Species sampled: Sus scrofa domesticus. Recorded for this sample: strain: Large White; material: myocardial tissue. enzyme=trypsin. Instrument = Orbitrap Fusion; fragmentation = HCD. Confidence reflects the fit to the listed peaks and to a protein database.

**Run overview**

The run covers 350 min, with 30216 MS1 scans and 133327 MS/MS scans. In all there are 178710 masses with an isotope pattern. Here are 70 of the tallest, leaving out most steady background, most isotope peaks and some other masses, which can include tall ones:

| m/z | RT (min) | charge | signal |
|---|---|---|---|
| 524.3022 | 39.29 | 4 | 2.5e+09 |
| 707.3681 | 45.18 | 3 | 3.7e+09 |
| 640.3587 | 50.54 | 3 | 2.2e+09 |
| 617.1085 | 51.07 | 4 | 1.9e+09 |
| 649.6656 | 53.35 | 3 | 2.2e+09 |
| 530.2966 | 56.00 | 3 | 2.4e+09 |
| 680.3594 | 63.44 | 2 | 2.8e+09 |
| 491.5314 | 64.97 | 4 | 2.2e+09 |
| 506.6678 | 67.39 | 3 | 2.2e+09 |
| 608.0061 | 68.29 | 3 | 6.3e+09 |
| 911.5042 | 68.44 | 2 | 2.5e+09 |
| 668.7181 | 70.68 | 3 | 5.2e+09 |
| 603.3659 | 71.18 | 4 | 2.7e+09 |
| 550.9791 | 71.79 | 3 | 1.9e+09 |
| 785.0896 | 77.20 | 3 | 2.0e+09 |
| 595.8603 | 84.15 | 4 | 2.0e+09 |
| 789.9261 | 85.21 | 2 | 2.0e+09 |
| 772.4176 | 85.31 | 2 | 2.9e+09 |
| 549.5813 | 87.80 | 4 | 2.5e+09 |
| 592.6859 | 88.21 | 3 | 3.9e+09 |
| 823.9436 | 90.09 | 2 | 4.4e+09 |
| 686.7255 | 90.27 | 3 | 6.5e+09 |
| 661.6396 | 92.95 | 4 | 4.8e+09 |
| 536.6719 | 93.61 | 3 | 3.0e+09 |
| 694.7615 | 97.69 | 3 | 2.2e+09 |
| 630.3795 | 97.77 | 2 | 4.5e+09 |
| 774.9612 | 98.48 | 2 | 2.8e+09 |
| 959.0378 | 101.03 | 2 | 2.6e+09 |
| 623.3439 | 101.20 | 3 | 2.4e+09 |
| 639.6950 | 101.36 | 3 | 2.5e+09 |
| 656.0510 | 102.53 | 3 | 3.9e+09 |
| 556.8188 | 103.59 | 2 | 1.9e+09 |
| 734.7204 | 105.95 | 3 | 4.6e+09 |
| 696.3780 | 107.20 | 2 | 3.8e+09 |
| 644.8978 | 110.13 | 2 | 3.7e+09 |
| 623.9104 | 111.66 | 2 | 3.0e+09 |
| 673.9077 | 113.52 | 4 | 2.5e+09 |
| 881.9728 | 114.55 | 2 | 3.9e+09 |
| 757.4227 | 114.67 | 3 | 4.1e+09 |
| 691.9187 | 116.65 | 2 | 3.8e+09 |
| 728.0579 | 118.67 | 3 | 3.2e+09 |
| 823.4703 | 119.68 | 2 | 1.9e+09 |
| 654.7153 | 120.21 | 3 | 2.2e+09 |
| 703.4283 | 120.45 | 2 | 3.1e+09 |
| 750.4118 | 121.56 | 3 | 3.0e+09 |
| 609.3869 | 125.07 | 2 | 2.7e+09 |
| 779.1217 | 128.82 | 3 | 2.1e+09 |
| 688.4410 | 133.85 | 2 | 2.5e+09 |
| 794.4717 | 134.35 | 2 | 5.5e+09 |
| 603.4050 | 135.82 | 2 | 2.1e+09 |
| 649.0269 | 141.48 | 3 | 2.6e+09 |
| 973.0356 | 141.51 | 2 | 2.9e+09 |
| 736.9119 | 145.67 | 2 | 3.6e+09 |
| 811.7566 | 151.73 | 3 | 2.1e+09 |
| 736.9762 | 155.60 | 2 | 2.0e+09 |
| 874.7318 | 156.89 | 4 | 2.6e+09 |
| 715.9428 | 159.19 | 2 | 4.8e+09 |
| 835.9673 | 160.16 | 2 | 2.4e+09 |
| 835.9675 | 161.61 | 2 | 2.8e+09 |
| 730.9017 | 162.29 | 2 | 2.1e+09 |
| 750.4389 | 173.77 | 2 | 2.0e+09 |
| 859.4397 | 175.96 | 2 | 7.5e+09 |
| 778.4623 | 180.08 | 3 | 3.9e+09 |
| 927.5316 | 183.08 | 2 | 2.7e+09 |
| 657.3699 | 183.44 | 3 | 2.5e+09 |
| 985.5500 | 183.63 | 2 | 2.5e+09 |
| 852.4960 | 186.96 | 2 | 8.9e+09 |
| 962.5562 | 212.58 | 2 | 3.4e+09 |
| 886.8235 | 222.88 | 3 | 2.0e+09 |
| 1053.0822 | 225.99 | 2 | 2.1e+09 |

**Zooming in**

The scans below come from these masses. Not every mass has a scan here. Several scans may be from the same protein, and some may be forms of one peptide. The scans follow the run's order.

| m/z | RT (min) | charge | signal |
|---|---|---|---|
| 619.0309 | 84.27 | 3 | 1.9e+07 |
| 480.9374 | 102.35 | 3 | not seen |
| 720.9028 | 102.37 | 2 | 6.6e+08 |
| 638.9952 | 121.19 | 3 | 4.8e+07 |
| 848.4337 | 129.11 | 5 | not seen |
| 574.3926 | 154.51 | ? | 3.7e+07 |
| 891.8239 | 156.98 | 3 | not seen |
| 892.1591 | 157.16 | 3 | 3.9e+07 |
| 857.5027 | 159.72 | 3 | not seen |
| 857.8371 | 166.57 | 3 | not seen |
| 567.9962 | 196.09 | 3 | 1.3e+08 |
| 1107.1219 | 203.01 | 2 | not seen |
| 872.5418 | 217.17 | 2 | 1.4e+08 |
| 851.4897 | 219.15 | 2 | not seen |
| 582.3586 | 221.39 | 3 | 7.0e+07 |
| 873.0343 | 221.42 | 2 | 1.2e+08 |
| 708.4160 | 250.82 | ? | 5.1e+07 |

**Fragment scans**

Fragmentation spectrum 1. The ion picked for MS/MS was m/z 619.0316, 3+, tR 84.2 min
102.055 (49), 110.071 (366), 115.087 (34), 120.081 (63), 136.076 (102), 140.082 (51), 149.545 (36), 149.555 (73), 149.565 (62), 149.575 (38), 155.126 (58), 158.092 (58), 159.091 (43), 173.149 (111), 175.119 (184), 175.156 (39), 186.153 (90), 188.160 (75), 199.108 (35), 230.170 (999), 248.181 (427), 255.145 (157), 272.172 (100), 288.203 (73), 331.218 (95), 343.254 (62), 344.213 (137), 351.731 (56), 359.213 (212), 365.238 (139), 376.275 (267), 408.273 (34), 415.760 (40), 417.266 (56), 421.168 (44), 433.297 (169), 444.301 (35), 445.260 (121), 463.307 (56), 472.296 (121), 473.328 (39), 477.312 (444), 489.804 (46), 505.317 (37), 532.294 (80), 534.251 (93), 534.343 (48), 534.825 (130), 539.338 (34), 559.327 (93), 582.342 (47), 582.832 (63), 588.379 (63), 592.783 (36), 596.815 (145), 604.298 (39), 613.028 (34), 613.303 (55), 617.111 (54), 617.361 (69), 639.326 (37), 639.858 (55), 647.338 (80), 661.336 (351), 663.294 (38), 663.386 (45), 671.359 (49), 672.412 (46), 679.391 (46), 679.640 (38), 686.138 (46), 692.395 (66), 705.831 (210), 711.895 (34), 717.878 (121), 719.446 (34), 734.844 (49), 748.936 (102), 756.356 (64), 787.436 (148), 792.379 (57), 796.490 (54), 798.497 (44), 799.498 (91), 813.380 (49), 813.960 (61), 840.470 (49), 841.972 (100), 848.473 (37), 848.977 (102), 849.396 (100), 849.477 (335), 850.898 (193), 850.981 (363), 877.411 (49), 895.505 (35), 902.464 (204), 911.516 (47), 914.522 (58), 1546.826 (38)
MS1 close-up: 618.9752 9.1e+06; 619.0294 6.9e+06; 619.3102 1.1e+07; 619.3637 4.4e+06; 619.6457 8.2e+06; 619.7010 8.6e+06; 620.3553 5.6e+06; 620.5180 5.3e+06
Peak identities: 376.275 (y1 +K[TMT6plex]); 433.297 (y2 +G); 477.312 (y4++ +YK[TMT6plex]); 534.825 (y5++ +D); 692.395 (y8++ +SLD); 748.936 (y9++ +L); 359.213 (b1 +[TMT6plex]-E); 472.296 (b2 +L); 559.327 (b3 +S); 672.412 (b4 +L); 787.436 (b5 +D); 902.464 (b6 +D); 711.895 (b8++ +YK[TMT6plex]); 331.218 (a1); 444.301 (a2); 613.028 (prec-H2O+++); 102.055 (imm(E)); 136.076 (imm(Y)); 230.170 (whole tag)
Matches:
1. [TMT6plex]-ELSLDDYK[TMT6plex]GK[TMT6plex] - 0.99

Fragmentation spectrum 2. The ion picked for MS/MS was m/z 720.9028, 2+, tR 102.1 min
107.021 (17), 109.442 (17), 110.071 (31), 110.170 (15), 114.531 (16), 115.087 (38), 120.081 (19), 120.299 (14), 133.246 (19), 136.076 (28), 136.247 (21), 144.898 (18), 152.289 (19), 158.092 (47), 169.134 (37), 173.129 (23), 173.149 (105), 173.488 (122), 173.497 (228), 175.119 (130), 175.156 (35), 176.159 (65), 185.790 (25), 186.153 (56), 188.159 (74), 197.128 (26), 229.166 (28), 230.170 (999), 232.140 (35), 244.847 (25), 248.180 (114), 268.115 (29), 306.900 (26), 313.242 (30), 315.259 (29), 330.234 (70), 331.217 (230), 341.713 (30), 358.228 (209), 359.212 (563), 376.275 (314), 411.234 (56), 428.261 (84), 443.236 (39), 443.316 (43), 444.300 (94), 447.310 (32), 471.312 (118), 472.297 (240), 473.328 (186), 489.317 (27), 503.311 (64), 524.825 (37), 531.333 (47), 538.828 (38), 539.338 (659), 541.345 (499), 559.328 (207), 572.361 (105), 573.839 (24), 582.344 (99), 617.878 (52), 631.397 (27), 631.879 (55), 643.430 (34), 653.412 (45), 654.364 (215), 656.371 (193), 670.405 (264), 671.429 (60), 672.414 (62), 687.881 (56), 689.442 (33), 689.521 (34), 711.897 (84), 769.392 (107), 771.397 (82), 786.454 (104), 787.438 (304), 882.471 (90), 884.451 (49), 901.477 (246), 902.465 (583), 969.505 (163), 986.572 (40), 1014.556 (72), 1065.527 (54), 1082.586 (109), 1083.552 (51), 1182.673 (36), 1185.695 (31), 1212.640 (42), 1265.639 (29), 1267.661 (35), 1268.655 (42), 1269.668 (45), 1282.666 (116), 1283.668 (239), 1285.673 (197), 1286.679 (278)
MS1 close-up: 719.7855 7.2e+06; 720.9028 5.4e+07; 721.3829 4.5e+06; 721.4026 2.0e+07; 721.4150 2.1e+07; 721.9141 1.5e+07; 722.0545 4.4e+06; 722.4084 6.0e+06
Against scan 1, this peptide measures about 414.28 Da lighter. The peaks in common include that scan's b1, b2, b3, b4, b5, b6 and y1.
Peak identities: 376.275 (y1 +K[TMT6plex]); 539.338 (y2 +Y); 654.364 (y3 +D); 769.392 (y4 +D); 882.471 (y5 +L); 969.505 (y6 +S); 1082.586 (y7 +L); 359.212 (b1 +[TMT6plex]-E); 472.297 (b2 +L); 559.328 (b3 +S); 672.414 (b4 +L); 787.438 (b5 +D); 902.465 (b6 +D); 1065.527 (b7 +Y); 884.451 (b6-H2O); 331.217 (a1); 444.300 (a2); 531.333 (a3); 711.897 (prec-H2O++); 136.076 (imm(Y)); 230.170 (whole tag)
Matches:
1. [TMT6plex]-ELSLDDYK[TMT6plex] - 0.99

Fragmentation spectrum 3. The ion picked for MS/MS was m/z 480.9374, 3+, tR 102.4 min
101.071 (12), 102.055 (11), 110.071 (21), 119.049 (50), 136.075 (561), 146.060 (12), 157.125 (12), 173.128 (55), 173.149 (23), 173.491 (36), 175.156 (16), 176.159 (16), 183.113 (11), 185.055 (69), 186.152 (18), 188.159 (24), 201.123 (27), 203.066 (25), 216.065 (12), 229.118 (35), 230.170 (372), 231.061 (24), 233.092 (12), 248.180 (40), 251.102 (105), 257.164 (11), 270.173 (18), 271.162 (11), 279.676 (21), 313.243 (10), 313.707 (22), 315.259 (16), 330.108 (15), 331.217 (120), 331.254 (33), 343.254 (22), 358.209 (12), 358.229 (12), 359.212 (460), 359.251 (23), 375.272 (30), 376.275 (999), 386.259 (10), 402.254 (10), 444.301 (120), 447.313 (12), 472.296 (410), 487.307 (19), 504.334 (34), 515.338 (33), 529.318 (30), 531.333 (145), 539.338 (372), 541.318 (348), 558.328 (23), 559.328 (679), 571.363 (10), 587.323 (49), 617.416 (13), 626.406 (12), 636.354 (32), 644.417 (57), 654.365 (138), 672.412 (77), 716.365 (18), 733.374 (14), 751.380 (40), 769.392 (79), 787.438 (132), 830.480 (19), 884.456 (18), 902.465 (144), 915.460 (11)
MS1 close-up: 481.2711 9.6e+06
Same neutral mass as scan 2, in a different charge state and at about the same time. The peaks in common include scan 2's b3, b4, b5, b6, y1, y2, y3 and y4.
Peak identities: 376.275 (y1 +K[TMT6plex]); 539.338 (y2 +Y); 270.173 (y2++); 654.365 (y3 +D); 769.392 (y4 +D); 359.212 (b1 +[TMT6plex]-E); 472.296 (b2 +L); 559.328 (b3 +S); 672.412 (b4 +L); 787.438 (b5 +D); 902.465 (b6 +D); 359.251 (y1-NH3); 636.354 (y3-H2O); 751.380 (y4-H2O); 541.318 (b3-H2O); 884.456 (b6-H2O); 331.217 (a1); 444.301 (a2); 531.333 (a3); 644.417 (a4); 173.128 (int. LS-CO); 183.113 (int. LS-H2O); 201.123 (int. LS); 203.066 (int. DD-CO); 229.118 (int. LD); 231.061 (int. DD); 102.055 (imm(E)); 136.075 (imm(Y)); 230.170 (whole tag)
Matches:
1. [TMT6plex]-ELSLDDYK[TMT6plex] - 0.99
Likely also present: [TMT6plex]-IEDEQALGSQLQK[TMT6plex], charge 4, m/z 480.02; its peaks: 504.334 (y2); 587.323 (b3); 617.416 (y3); 716.365 (b4); 915.460 (b6)

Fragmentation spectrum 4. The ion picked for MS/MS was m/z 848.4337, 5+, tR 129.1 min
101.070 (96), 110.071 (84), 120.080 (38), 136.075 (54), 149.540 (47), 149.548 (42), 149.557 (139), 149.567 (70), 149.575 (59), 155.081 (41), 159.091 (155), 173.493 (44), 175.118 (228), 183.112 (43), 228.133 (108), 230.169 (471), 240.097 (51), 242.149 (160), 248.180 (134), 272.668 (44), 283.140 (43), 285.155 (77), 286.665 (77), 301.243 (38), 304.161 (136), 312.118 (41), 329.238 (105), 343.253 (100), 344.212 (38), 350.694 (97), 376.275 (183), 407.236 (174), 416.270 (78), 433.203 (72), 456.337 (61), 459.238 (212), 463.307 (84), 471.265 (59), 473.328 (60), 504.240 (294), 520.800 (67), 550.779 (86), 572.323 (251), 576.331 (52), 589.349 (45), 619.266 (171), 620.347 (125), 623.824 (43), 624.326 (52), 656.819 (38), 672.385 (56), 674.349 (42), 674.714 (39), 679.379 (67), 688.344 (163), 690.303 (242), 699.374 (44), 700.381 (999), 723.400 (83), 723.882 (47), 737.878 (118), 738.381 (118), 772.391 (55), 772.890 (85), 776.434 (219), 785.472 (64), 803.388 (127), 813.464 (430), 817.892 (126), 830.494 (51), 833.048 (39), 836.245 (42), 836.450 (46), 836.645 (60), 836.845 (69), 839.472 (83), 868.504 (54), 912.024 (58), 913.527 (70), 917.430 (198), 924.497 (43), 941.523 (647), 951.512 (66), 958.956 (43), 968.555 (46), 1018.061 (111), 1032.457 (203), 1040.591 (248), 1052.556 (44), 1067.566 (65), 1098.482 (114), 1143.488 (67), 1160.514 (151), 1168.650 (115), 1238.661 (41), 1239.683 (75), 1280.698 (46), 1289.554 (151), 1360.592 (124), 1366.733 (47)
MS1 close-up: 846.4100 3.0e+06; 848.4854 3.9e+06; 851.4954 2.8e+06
Peak identities: 376.275 (y1 +K[TMT6plex]); 463.307 (y2 +S); 679.379 (y4 +TD); 776.434 (y5 +P); 1067.566 (y7 +PH[Carbamidomethyl]); 868.504 (y11++); 912.024 (y12++ +S); 1018.061 (y14++ +PD); 836.450 (y18+++); 576.331 (b3 +[TMT6plex]-AFQ); 723.400 (b4 +F); 951.512 (b6 +VE); 1052.556 (b7 +T); 623.824 (b9++ +HG); 688.344 (b10++ +E); 737.878 (b11++ +V); 817.892 (b12++ +C[Carbamidomethyl]); 958.956 (b15++ +PAN); 101.070 (imm(Q)); 110.071 (imm(H)); 120.080 (imm(F)); 159.091 (imm(W)); 230.169 (whole tag); 624.326 (b9++ isotope); 738.381 (b11++ isotope)
Matches:
1. [TMT6plex]-AFQFVETHGEVC[Carbamidomethyl]PANWTPDSPTIK[TMT6plex]PH[Carbamidomethyl]PTDSK[TMT6plex] - 0.75

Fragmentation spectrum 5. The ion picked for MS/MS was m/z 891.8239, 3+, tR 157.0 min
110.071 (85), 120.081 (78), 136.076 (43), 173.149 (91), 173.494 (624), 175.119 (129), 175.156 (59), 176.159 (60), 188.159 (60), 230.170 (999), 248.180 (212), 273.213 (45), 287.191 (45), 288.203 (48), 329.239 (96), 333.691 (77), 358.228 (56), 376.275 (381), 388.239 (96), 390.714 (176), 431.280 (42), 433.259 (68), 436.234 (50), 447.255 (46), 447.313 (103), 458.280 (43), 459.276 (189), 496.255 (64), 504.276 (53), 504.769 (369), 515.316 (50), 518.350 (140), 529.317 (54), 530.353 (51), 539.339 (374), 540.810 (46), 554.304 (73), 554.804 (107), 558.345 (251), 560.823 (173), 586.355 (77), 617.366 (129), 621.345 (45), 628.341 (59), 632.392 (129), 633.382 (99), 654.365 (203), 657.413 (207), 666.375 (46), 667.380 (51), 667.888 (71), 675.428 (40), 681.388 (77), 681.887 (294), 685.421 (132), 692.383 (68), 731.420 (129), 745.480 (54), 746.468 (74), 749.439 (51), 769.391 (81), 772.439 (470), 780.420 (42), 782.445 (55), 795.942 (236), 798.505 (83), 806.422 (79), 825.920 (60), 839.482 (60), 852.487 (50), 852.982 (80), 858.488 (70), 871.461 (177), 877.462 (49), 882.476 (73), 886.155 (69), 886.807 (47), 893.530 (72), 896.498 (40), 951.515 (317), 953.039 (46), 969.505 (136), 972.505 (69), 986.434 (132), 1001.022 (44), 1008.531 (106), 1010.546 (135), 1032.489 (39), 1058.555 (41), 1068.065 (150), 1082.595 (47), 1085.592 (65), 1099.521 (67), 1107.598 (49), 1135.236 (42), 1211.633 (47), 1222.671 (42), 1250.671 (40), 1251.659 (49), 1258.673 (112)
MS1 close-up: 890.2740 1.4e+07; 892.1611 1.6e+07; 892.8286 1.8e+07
Against scan 2, this peptide measures about 1232.66 Da heavier. The peaks in common include scan 2's y1, y2, y3, y4, y5, y6 and y7.
Peak identities: 376.275 (y1 +K[TMT6plex]); 539.339 (y2 +Y); 654.365 (y3 +D); 769.391 (y4 +D); 882.476 (y5 +L); 969.505 (y6 +S); 1082.595 (y7 +L); 1211.633 (y8 +E); 858.488 (y10++ +FK[TMT6plex]); 951.515 (y12++ +GE); 1058.555 (y14++ +VN[Deamidated]); 287.191 (b1 +[TMT6plex]-G); 388.239 (b2 +T); 459.276 (b3 +A); 558.345 (b4 +V); 657.413 (b5 +V); 772.439 (b6 +N[Deamidated]); 852.982 (b12++); 896.498 (b13++ +S); 953.039 (b14++ +L); 1010.546 (b15++ +D); 1068.065 (b16++ +D); 431.280 (a3); 530.353 (a4); 886.155 (prec-NH3+++); 120.081 (imm(F)); 136.076 (imm(Y)); 230.170 (whole tag)
Matches:
1. [TMT6plex]-GTAVVN[Deamidated]GEFK[TMT6plex]ELSLDDYK[TMT6plex] - 0.99

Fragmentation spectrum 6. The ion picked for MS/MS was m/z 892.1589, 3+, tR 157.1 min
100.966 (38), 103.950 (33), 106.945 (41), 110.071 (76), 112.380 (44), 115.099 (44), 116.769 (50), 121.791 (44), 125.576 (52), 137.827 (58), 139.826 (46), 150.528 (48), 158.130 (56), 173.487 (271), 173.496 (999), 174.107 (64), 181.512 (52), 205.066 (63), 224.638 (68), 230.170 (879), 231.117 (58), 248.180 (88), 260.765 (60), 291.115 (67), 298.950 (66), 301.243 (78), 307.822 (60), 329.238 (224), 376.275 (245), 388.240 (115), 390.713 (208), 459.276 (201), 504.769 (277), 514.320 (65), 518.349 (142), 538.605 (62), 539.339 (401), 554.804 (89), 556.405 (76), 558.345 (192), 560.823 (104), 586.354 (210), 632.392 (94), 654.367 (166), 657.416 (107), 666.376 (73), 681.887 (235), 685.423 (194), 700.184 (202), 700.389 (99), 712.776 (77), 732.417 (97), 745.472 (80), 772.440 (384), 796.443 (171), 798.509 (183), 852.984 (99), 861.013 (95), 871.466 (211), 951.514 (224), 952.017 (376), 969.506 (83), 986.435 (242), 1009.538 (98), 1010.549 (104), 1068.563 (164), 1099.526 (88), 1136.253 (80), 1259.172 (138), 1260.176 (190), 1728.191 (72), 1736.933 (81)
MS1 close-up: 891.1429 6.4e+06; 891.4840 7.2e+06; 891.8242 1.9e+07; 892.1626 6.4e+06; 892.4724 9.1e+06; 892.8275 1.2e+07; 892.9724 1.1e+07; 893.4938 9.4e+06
Peak identities: 376.275 (y1 +K[TMT6plex]); 539.339 (y2 +Y); 654.367 (y3 +D); 969.506 (y6 +SLD); 951.514 (y12++); 388.240 (b2 +[TMT6plex]-GT); 459.276 (b3 +A); 558.345 (b4 +V); 657.416 (b5 +V); 772.440 (b6 +N[Deamidated]); 796.443 (b11++); 852.984 (b12++ +L); 1010.549 (b15++ +SLD); 230.170 (whole tag); 952.017 (y12++ isotope)
Matches:
1. [TMT6plex]-GTAVVN[Deamidated]GEFK[TMT6plex]ELSLDDYK[TMT6plex] with an M+1 precursor - 0.90

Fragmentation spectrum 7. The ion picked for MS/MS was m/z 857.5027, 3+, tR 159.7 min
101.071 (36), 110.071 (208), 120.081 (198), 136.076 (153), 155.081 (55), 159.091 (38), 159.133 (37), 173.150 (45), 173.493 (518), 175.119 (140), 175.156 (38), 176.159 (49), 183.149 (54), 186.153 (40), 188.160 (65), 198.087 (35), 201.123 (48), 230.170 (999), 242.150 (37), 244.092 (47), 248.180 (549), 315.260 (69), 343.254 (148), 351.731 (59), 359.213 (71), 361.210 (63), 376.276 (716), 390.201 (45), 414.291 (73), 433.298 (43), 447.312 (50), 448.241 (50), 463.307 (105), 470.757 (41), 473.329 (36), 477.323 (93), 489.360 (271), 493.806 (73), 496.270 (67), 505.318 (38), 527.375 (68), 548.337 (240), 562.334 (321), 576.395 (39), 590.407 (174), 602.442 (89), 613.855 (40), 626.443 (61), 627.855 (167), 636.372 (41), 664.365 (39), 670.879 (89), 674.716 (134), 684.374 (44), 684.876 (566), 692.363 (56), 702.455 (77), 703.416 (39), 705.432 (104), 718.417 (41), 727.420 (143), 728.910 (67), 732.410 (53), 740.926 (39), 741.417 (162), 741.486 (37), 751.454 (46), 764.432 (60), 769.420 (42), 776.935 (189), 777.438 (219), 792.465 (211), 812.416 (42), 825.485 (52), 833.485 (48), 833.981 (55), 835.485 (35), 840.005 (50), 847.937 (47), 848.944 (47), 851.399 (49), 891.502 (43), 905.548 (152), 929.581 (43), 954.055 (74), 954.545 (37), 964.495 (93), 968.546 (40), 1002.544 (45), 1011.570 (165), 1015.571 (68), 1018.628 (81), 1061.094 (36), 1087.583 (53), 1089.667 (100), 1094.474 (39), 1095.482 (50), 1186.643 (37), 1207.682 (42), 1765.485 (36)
Peak identities: 376.276 (y1 +K[TMT6plex]); 477.323 (y2 +T); 590.407 (y3 +L); 705.432 (y4 +D); 792.465 (y5 +S); 905.548 (y6 +L); 1018.628 (y7 +L); 1089.667 (y8 +A); 702.455 (b2 +[TMT6plex]-K[TMT6plex]N[Deamidated]); 351.731 (b2++); 929.581 (b5 +GGL); 493.806 (b6++ +G); 562.334 (b7++ +H); 627.855 (b8++ +M); 684.876 (b9++ +N); 741.417 (b10++ +I); 776.935 (b11++ +A); 833.485 (b12++ +L); 732.410 (b10-H2O++); 110.071 (imm(H)); 230.170 (whole tag); 777.438 (b11++ isotope); 833.981 (b12++ isotope)
Matches:
1. [TMT6plex]-K[TMT6plex]N[Deamidated]GGLGHMNIALLSDLTK[TMT6plex] - 0.99

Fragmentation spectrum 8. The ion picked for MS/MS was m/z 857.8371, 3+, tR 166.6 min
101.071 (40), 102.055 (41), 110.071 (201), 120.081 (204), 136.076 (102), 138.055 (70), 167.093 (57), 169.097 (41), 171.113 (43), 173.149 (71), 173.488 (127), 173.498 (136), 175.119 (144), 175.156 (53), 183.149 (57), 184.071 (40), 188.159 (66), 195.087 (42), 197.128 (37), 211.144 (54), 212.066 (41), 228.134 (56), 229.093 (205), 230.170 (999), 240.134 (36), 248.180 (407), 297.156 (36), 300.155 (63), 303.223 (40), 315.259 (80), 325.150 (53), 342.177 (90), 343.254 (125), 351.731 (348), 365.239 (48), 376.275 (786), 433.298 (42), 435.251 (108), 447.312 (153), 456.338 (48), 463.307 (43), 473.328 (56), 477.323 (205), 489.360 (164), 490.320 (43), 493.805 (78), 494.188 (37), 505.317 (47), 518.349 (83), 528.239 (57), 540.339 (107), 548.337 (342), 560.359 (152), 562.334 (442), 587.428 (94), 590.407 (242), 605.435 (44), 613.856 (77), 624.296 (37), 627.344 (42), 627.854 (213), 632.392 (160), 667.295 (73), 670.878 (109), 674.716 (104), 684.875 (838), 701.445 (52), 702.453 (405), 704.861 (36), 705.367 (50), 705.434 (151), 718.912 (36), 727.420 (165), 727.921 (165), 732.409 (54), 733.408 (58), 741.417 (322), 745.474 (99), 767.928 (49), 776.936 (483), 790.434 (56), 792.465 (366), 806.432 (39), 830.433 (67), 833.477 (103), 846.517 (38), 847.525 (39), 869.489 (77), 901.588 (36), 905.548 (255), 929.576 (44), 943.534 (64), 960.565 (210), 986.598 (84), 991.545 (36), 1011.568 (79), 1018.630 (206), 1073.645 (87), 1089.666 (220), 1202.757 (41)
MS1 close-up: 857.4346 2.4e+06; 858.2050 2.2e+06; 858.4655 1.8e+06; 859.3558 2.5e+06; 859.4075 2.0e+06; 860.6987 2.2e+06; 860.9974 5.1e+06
Peak identities: 376.275 (y1 +K[TMT6plex]); 477.323 (y2 +T); 590.407 (y3 +L); 705.434 (y4 +D); 792.465 (y5 +S); 905.548 (y6 +L); 1018.630 (y7 +L); 1089.666 (y8 +A); 1202.757 (y9 +I); 587.428 (b1 +[TMT6plex]-K[TMT6plex]); 702.453 (b2 +N[Deamidated]); 351.731 (b2++); 929.576 (b5 +GGL); 986.598 (b6 +G); 493.805 (b6++); 562.334 (b7++ +H); 627.854 (b8++ +M); 684.875 (b9++ +N); 741.417 (b10++ +I); 776.936 (b11++ +A); 833.477 (b12++ +L); 869.489 (y14-NH3++); 732.409 (b10-H2O++); 767.928 (b11-H2O++); 901.588 (a5); 167.093 (int. GH-CO); 171.113 (int. GL); 195.087 (int. GH); 228.134 (int. NI); 110.071 (imm(H)); 230.170 (whole tag)
Matches:
1. [TMT6plex]-K[TMT6plex]N[Deamidated]GGLGHMNIALLSDLTK[TMT6plex] with an M+1 precursor - 0.90

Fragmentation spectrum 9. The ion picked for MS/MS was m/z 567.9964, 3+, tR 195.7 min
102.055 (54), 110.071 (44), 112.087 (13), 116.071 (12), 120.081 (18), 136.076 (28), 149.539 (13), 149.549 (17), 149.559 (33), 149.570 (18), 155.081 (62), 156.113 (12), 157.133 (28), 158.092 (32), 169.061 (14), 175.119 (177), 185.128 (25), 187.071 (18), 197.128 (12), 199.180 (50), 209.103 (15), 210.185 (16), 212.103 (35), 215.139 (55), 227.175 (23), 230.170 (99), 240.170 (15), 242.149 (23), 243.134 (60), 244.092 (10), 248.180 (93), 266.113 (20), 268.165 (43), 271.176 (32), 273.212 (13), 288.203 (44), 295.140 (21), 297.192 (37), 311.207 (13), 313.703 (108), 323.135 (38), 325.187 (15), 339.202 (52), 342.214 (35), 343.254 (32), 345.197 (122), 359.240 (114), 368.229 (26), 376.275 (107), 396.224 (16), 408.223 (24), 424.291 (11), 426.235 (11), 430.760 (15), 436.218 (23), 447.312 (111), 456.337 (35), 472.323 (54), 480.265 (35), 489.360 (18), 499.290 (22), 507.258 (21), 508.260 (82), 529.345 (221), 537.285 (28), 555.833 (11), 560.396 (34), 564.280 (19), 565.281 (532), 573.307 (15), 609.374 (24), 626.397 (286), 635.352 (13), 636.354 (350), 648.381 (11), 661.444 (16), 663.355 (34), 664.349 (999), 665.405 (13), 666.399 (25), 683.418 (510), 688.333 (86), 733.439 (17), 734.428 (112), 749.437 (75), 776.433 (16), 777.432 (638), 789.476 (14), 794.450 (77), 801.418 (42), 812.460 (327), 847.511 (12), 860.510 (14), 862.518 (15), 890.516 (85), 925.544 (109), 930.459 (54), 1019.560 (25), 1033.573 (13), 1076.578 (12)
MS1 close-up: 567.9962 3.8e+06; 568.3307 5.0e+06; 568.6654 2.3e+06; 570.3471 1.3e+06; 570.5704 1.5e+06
Peak identities: 175.119 (y1 +R); 288.203 (y2 +L); 359.240 (y3 +A); 472.323 (y4 +L); 529.345 (y5 +G); 626.397 (y6 +P); 313.703 (y6++); 683.418 (y7 +G); 342.214 (y7++); 812.460 (y8 +E); 925.544 (y9 +L); 345.197 (b1 +[TMT6plex]-D); 508.260 (b2 +Y); 565.281 (b3 +G); 664.349 (b4 +V); 777.432 (b5 +L); 890.516 (b6 +L); 1019.560 (b7 +E); 1076.578 (b8 +G); 158.092 (y1-NH3); 271.176 (y2-NH3); 609.374 (y6-NH3); 794.450 (y8-H2O); 480.265 (a2); 537.285 (a3); 636.354 (a4); 749.437 (a5); 862.518 (a6); 155.081 (int. GP); 157.133 (int. LA-CO); 169.061 (int. EG-H2O); 185.128 (int. LA); 187.071 (int. EG); 199.180 (int. LL-CO); 212.103 (int. GPG); 215.139 (int. LE-CO); 227.175 (int. LL); 242.149 (int. GLA); 243.134 (int. LE); 268.165 (int. PGL); 325.187 (int. GPGL); 339.202 (int. PGLA); 102.055 (imm(E)); 112.087 (imm(R-NH3)); 136.076 (imm(Y)); 230.170 (whole tag)
Matches:
1. [TMT6plex]-DYGVLLEGPGLALR - 0.99

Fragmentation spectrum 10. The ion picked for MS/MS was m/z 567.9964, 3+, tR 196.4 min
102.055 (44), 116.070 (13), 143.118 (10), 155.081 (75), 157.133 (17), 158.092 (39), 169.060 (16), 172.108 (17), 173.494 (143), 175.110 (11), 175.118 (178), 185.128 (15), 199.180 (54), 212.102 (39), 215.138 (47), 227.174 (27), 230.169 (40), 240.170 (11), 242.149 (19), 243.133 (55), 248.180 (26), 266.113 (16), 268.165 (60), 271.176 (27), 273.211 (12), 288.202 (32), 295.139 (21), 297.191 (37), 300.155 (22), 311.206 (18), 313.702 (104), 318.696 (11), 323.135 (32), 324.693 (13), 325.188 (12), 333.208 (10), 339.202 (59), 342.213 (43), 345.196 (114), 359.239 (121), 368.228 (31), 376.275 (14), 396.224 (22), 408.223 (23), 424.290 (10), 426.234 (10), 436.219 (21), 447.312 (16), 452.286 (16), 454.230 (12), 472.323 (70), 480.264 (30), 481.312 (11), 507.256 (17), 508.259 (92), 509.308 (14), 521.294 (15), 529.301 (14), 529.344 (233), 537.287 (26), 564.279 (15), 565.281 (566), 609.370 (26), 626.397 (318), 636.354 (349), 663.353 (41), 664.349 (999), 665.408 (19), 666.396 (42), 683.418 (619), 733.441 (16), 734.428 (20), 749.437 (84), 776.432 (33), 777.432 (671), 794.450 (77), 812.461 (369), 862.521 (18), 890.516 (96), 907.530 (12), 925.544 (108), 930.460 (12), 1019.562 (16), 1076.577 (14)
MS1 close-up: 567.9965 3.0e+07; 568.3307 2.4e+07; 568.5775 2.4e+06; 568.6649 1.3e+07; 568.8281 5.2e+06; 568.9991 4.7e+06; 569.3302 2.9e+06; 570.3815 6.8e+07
Same precursor as scan 9. The peaks in common include scan 9's y4, y5, y6, y6++, y7, y7++, y8 and y9.
Peak identities: 175.118 (y1 +R); 288.202 (y2 +L); 359.239 (y3 +A); 472.323 (y4 +L); 529.344 (y5 +G); 626.397 (y6 +P); 313.702 (y6++); 683.418 (y7 +G); 342.213 (y7++); 812.461 (y8 +E); 925.544 (y9 +L); 345.196 (b1 +[TMT6plex]-D); 508.259 (b2 +Y); 565.281 (b3 +G); 664.349 (b4 +V); 777.432 (b5 +L); 890.516 (b6 +L); 1019.562 (b7 +E); 1076.577 (b8 +G); 158.092 (y1-NH3); 271.176 (y2-NH3); 609.370 (y6-NH3); 666.396 (y7-NH3); 794.450 (y8-H2O); 907.530 (y9-H2O); 480.264 (a2); 537.287 (a3); 636.354 (a4); 749.437 (a5); 862.521 (a6); 155.081 (int. GP); 157.133 (int. LA-CO); 185.128 (int. LA); 199.180 (int. LL-CO); 212.102 (int. GPG); 215.138 (int. LE-CO); 227.174 (int. LL); 242.149 (int. GLA); 243.133 (int. LE); 268.165 (int. PGL); 300.155 (int. LEG); 325.188 (int. GPGL); 339.202 (int. PGLA); 452.286 (int. PGLAL); 102.055 (imm(E)); 230.169 (whole tag)
Matches:
1. [TMT6plex]-DYGVLLEGPGLALR - 0.99

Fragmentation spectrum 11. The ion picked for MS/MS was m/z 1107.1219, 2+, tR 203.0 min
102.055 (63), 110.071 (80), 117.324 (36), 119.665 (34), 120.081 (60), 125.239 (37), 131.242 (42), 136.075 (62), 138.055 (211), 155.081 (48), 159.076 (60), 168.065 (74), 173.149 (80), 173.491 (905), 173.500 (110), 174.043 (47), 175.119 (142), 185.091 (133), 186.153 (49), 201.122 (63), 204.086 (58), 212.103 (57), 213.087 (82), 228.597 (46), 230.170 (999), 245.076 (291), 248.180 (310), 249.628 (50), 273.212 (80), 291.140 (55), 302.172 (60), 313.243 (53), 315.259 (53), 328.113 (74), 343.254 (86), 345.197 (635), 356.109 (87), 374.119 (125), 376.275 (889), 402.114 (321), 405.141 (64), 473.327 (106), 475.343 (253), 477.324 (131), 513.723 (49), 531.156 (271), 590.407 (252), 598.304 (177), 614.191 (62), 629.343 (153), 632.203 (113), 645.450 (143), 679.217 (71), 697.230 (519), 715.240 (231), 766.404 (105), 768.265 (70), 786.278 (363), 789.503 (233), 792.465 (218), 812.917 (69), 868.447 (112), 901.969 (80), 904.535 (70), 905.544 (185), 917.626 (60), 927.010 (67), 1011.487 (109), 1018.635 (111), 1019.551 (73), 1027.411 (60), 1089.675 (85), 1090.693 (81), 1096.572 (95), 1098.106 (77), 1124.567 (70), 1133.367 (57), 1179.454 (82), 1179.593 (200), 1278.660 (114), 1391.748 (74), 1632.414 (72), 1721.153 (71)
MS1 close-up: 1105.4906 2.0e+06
Compared with scan 7, the neutral mass is about 357.26 Da lighter. Recurring here: that scan's y1, y2, y3, y5, y6, y7 and y8. Shifted by that mass, divided by the ion's charge: that scan's b2 to 345.197 (b1 here), b11++ to 598.304 (b10++ here).
Peak identities: 376.275 (y1 +K[TMT6plex]); 477.324 (y2 +T); 590.407 (y3 +L); 792.465 (y5 +SD); 905.544 (y6 +L); 1018.635 (y7 +L); 1089.675 (y8 +A); 345.197 (b1 +[TMT6plex]-N[Deamidated]); 629.343 (b5); 766.404 (b6 +H); 1011.487 (b8 +MN); 1124.567 (b9 +I); 598.304 (b10++ +A); 1096.572 (a9); 1098.106 (prec-H2O++); 110.071 (imm(H)); 230.170 (whole tag)
Matches:
1. [TMT6plex]-N[Deamidated]GGLGHMNIALLSDLTK[TMT6plex] - 0.99

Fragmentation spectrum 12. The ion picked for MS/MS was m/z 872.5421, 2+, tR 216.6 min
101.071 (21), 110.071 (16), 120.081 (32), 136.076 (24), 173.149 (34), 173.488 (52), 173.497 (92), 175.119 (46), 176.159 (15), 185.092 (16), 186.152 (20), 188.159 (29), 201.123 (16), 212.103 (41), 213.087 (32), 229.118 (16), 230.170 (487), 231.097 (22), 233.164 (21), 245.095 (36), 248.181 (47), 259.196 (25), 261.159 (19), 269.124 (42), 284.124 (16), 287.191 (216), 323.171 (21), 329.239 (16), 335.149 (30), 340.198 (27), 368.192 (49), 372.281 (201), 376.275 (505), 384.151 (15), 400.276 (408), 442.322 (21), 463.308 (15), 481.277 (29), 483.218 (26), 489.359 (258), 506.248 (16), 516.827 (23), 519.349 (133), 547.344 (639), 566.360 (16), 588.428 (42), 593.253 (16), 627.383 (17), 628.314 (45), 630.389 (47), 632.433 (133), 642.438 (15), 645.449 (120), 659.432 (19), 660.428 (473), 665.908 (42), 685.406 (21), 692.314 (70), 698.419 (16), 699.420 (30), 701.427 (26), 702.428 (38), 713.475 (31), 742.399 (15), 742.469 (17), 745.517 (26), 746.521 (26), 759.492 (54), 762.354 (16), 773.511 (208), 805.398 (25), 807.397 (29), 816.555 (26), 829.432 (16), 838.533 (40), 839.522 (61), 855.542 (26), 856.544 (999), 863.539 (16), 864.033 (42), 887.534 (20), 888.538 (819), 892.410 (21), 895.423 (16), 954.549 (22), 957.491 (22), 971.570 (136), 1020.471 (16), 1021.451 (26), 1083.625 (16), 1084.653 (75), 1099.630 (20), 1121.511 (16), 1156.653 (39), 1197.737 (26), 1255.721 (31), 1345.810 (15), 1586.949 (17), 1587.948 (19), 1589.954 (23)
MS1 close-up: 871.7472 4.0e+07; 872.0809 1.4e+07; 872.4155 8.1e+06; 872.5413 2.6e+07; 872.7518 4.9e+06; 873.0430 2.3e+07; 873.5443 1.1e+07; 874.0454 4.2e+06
Peak identities: 376.275 (y1 +K[TMT6plex]); 489.359 (y2 +I); 588.428 (y3 +V); 645.449 (y4 +G); 759.492 (y5 +N); 856.544 (y6 +P); 971.570 (y7 +D); 1084.653 (y8 +I); 1197.737 (y9 +I); 287.191 (b1 +[TMT6plex]-G); 400.276 (b2 +L); 547.344 (b3 +F); 660.428 (b4 +I); 773.511 (b5 +I); 888.538 (b6 +D); 1099.630 (b8 +PN); 1156.653 (b9 +G); 1255.721 (b10 +V); 742.469 (y5-NH3); 839.522 (y6-NH3); 954.549 (y7-NH3); 259.196 (a1); 372.281 (a2); 519.349 (a3); 632.433 (a4); 745.517 (a5); 863.539 (prec-H2O++); 864.033 (prec-NH3++); 185.092 (int. DP-CO); 201.123 (int. ID-CO); 212.103 (int. PN); 213.087 (int. DP); 229.118 (int. ID); 233.164 (int. LF-CO); 261.159 (int. LF); 269.124 (int. PNG); 368.192 (int. PNGV); 384.151 (int. DPNG); 481.277 (int. PNGVI); 120.081 (imm(F)); 230.170 (whole tag)
Matches:
1. [TMT6plex]-GLFIIDPNGVIK[TMT6plex] - 0.99

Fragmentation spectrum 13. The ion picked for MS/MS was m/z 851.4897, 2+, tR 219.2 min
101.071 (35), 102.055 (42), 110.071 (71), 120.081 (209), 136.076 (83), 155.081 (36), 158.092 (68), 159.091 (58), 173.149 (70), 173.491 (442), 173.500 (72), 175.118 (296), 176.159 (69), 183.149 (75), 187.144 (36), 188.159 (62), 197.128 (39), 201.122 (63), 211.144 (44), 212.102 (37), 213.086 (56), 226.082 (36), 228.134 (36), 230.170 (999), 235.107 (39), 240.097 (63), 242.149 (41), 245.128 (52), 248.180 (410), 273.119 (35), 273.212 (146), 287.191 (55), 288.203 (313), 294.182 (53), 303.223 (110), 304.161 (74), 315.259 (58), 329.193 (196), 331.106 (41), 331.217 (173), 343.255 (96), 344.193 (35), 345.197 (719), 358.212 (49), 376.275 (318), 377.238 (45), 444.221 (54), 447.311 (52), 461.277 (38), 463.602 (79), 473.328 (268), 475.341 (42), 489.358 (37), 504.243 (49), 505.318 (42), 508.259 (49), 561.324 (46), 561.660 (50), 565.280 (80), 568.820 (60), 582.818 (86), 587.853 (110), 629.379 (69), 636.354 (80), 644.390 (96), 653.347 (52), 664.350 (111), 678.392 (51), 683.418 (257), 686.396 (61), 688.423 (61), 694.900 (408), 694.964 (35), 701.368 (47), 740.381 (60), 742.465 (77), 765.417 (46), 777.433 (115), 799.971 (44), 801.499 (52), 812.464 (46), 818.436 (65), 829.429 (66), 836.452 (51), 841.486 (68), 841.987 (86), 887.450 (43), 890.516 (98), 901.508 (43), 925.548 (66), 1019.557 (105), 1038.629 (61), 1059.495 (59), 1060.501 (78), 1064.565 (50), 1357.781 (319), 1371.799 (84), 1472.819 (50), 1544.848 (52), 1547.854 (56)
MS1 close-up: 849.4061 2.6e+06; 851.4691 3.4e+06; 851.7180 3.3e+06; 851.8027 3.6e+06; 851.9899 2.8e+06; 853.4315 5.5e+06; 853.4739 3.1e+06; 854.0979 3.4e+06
The same neutral mass as scan 9, at another charge, but 23 min later. Recurring here: that scan's b5, b6, b7, y1, y2, y7, y8 and y9.
Peak identities: 175.118 (y1 +R); 288.203 (y2 +L); 683.418 (y7); 812.464 (y8 +E); 925.548 (y9 +L); 1038.629 (y10 +L); 1357.781 (y13 +YGV); 345.197 (b1 +[TMT6plex]-D); 508.259 (b2 +Y); 565.280 (b3 +G); 664.350 (b4 +V); 777.433 (b5 +L); 890.516 (b6 +L); 1019.557 (b7 +E); 158.092 (y1-NH3); 636.354 (a4); 212.102 (int. GPG); 242.149 (int. GLA); 102.055 (imm(E)); 136.076 (imm(Y)); 230.170 (whole tag)
Matches:
1. [TMT6plex]-DYGVLLEGPGLALR - 0.99

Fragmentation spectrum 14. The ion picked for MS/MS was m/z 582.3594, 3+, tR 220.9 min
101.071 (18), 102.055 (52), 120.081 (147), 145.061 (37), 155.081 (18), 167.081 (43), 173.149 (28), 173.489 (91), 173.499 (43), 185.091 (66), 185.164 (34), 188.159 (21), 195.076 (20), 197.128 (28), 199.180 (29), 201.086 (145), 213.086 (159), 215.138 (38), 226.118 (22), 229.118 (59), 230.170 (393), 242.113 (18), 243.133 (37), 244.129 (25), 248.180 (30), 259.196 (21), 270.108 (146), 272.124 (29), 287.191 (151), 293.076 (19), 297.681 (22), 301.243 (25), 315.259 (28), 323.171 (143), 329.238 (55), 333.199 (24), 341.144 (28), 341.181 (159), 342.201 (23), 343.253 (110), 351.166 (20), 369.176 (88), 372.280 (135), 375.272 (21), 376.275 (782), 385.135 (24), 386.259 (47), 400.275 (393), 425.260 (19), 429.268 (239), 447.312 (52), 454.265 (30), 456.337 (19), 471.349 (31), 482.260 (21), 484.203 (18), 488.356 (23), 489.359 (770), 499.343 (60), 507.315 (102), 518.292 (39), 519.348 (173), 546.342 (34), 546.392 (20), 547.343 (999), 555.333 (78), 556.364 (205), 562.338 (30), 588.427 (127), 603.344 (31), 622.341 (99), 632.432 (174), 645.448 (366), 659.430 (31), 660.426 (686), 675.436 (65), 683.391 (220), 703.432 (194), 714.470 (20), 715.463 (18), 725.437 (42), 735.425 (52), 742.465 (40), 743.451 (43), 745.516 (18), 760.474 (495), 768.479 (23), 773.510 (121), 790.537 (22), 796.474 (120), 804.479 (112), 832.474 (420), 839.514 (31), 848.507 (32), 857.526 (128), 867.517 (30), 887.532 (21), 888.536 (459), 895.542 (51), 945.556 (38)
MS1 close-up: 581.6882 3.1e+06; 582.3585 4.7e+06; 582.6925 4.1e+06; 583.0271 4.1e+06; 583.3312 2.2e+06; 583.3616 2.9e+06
Against scan 12, the neutral mass is about 0.99 Da heavier. The peaks in common include that scan's b3, b4, b5, b6, y1, y2, y3 and y4. Moved by the same mass: scan 12's y5 to 760.474, y6 to 857.526.
Peak identities: 376.275 (y1 +K[TMT6plex]); 489.359 (y2 +I); 588.427 (y3 +V); 645.448 (y4 +G); 760.474 (y5 +N[Deamidated]); 857.526 (y6 +P); 429.268 (y6++); 287.191 (b1 +[TMT6plex]-G); 400.275 (b2 +L); 547.343 (b3 +F); 660.426 (b4 +I); 773.510 (b5 +I); 888.536 (b6 +D); 471.349 (y2-H2O); 743.451 (y5-NH3); 259.196 (a1); 372.280 (a2); 519.348 (a3); 632.432 (a4); 745.516 (a5); 185.091 (int. DP-CO); 213.086 (int. DP); 229.118 (int. ID); 270.108 (int. PN[Deamidated]G); 272.124 (int. N[Deamidated]GV); 342.201 (int. IID); 369.176 (int. PN[Deamidated]GV); 385.135 (int. DPN[Deamidated]G); 482.260 (int. PN[Deamidated]GVI); 120.081 (imm(F)); 230.170 (whole tag)
Matches:
1. [TMT6plex]-GLFIIDPN[Deamidated]GVIK[TMT6plex] - 0.99

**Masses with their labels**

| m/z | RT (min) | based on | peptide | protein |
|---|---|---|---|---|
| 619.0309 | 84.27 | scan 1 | [TMT6plex]-ELSLDDYK[TMT6plex]GK[TMT6plex] | PRDX3 |
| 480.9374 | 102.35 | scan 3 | [TMT6plex]-ELSLDDYK[TMT6plex] | PRDX3 |
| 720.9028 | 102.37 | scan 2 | [TMT6plex]-ELSLDDYK[TMT6plex] | PRDX3 |
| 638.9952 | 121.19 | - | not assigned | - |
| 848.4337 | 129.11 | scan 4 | [TMT6plex]-AFQFVETHGEVC[Carbamidomethyl]PANWTPDSPTIK[TMT6plex]PH[Carbamidomethyl]PTDSK[TMT6plex] (uncertain) | PRDX3, if the peptide is right |
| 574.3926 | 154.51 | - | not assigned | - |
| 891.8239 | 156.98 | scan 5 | [TMT6plex]-GTAVVN[Deamidated]GEFK[TMT6plex]ELSLDDYK[TMT6plex] | PRDX3 |
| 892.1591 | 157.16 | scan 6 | [TMT6plex]-GTAVVN[Deamidated]GEFK[TMT6plex]ELSLDDYK[TMT6plex] with an M+1 precursor | PRDX3 |
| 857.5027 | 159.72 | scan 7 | [TMT6plex]-K[TMT6plex]N[Deamidated]GGLGHMNIALLSDLTK[TMT6plex] | PRDX3 |
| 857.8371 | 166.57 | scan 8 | [TMT6plex]-K[TMT6plex]N[Deamidated]GGLGHMNIALLSDLTK[TMT6plex] with an M+1 precursor | PRDX3 |
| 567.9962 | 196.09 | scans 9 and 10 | [TMT6plex]-DYGVLLEGPGLALR | PRDX3 |
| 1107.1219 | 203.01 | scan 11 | [TMT6plex]-N[Deamidated]GGLGHMNIALLSDLTK[TMT6plex] | PRDX3 |
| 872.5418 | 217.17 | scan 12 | [TMT6plex]-GLFIIDPNGVIK[TMT6plex] | PRDX3 |
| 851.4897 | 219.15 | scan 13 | [TMT6plex]-DYGVLLEGPGLALR | PRDX3 |
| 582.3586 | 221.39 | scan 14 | [TMT6plex]-GLFIIDPN[Deamidated]GVIK[TMT6plex] | PRDX3 |
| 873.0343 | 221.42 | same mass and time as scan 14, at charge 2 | [TMT6plex]-GLFIIDPN[Deamidated]GVIK[TMT6plex] | PRDX3 |
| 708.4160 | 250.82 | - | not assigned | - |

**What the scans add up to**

- Scans 1, 2, 3, 5, 6, 7, 8, 9, 10, 11, 12, 13 and 14: 7 peptides of Thioredoxin-dependent peroxide reductase, mitochondrial (PRDX3, A0A8D1EPU4). These scans cover residues 80-99, 155-172 and 177-202 of its 262 residues. Scan 4 may belong here too.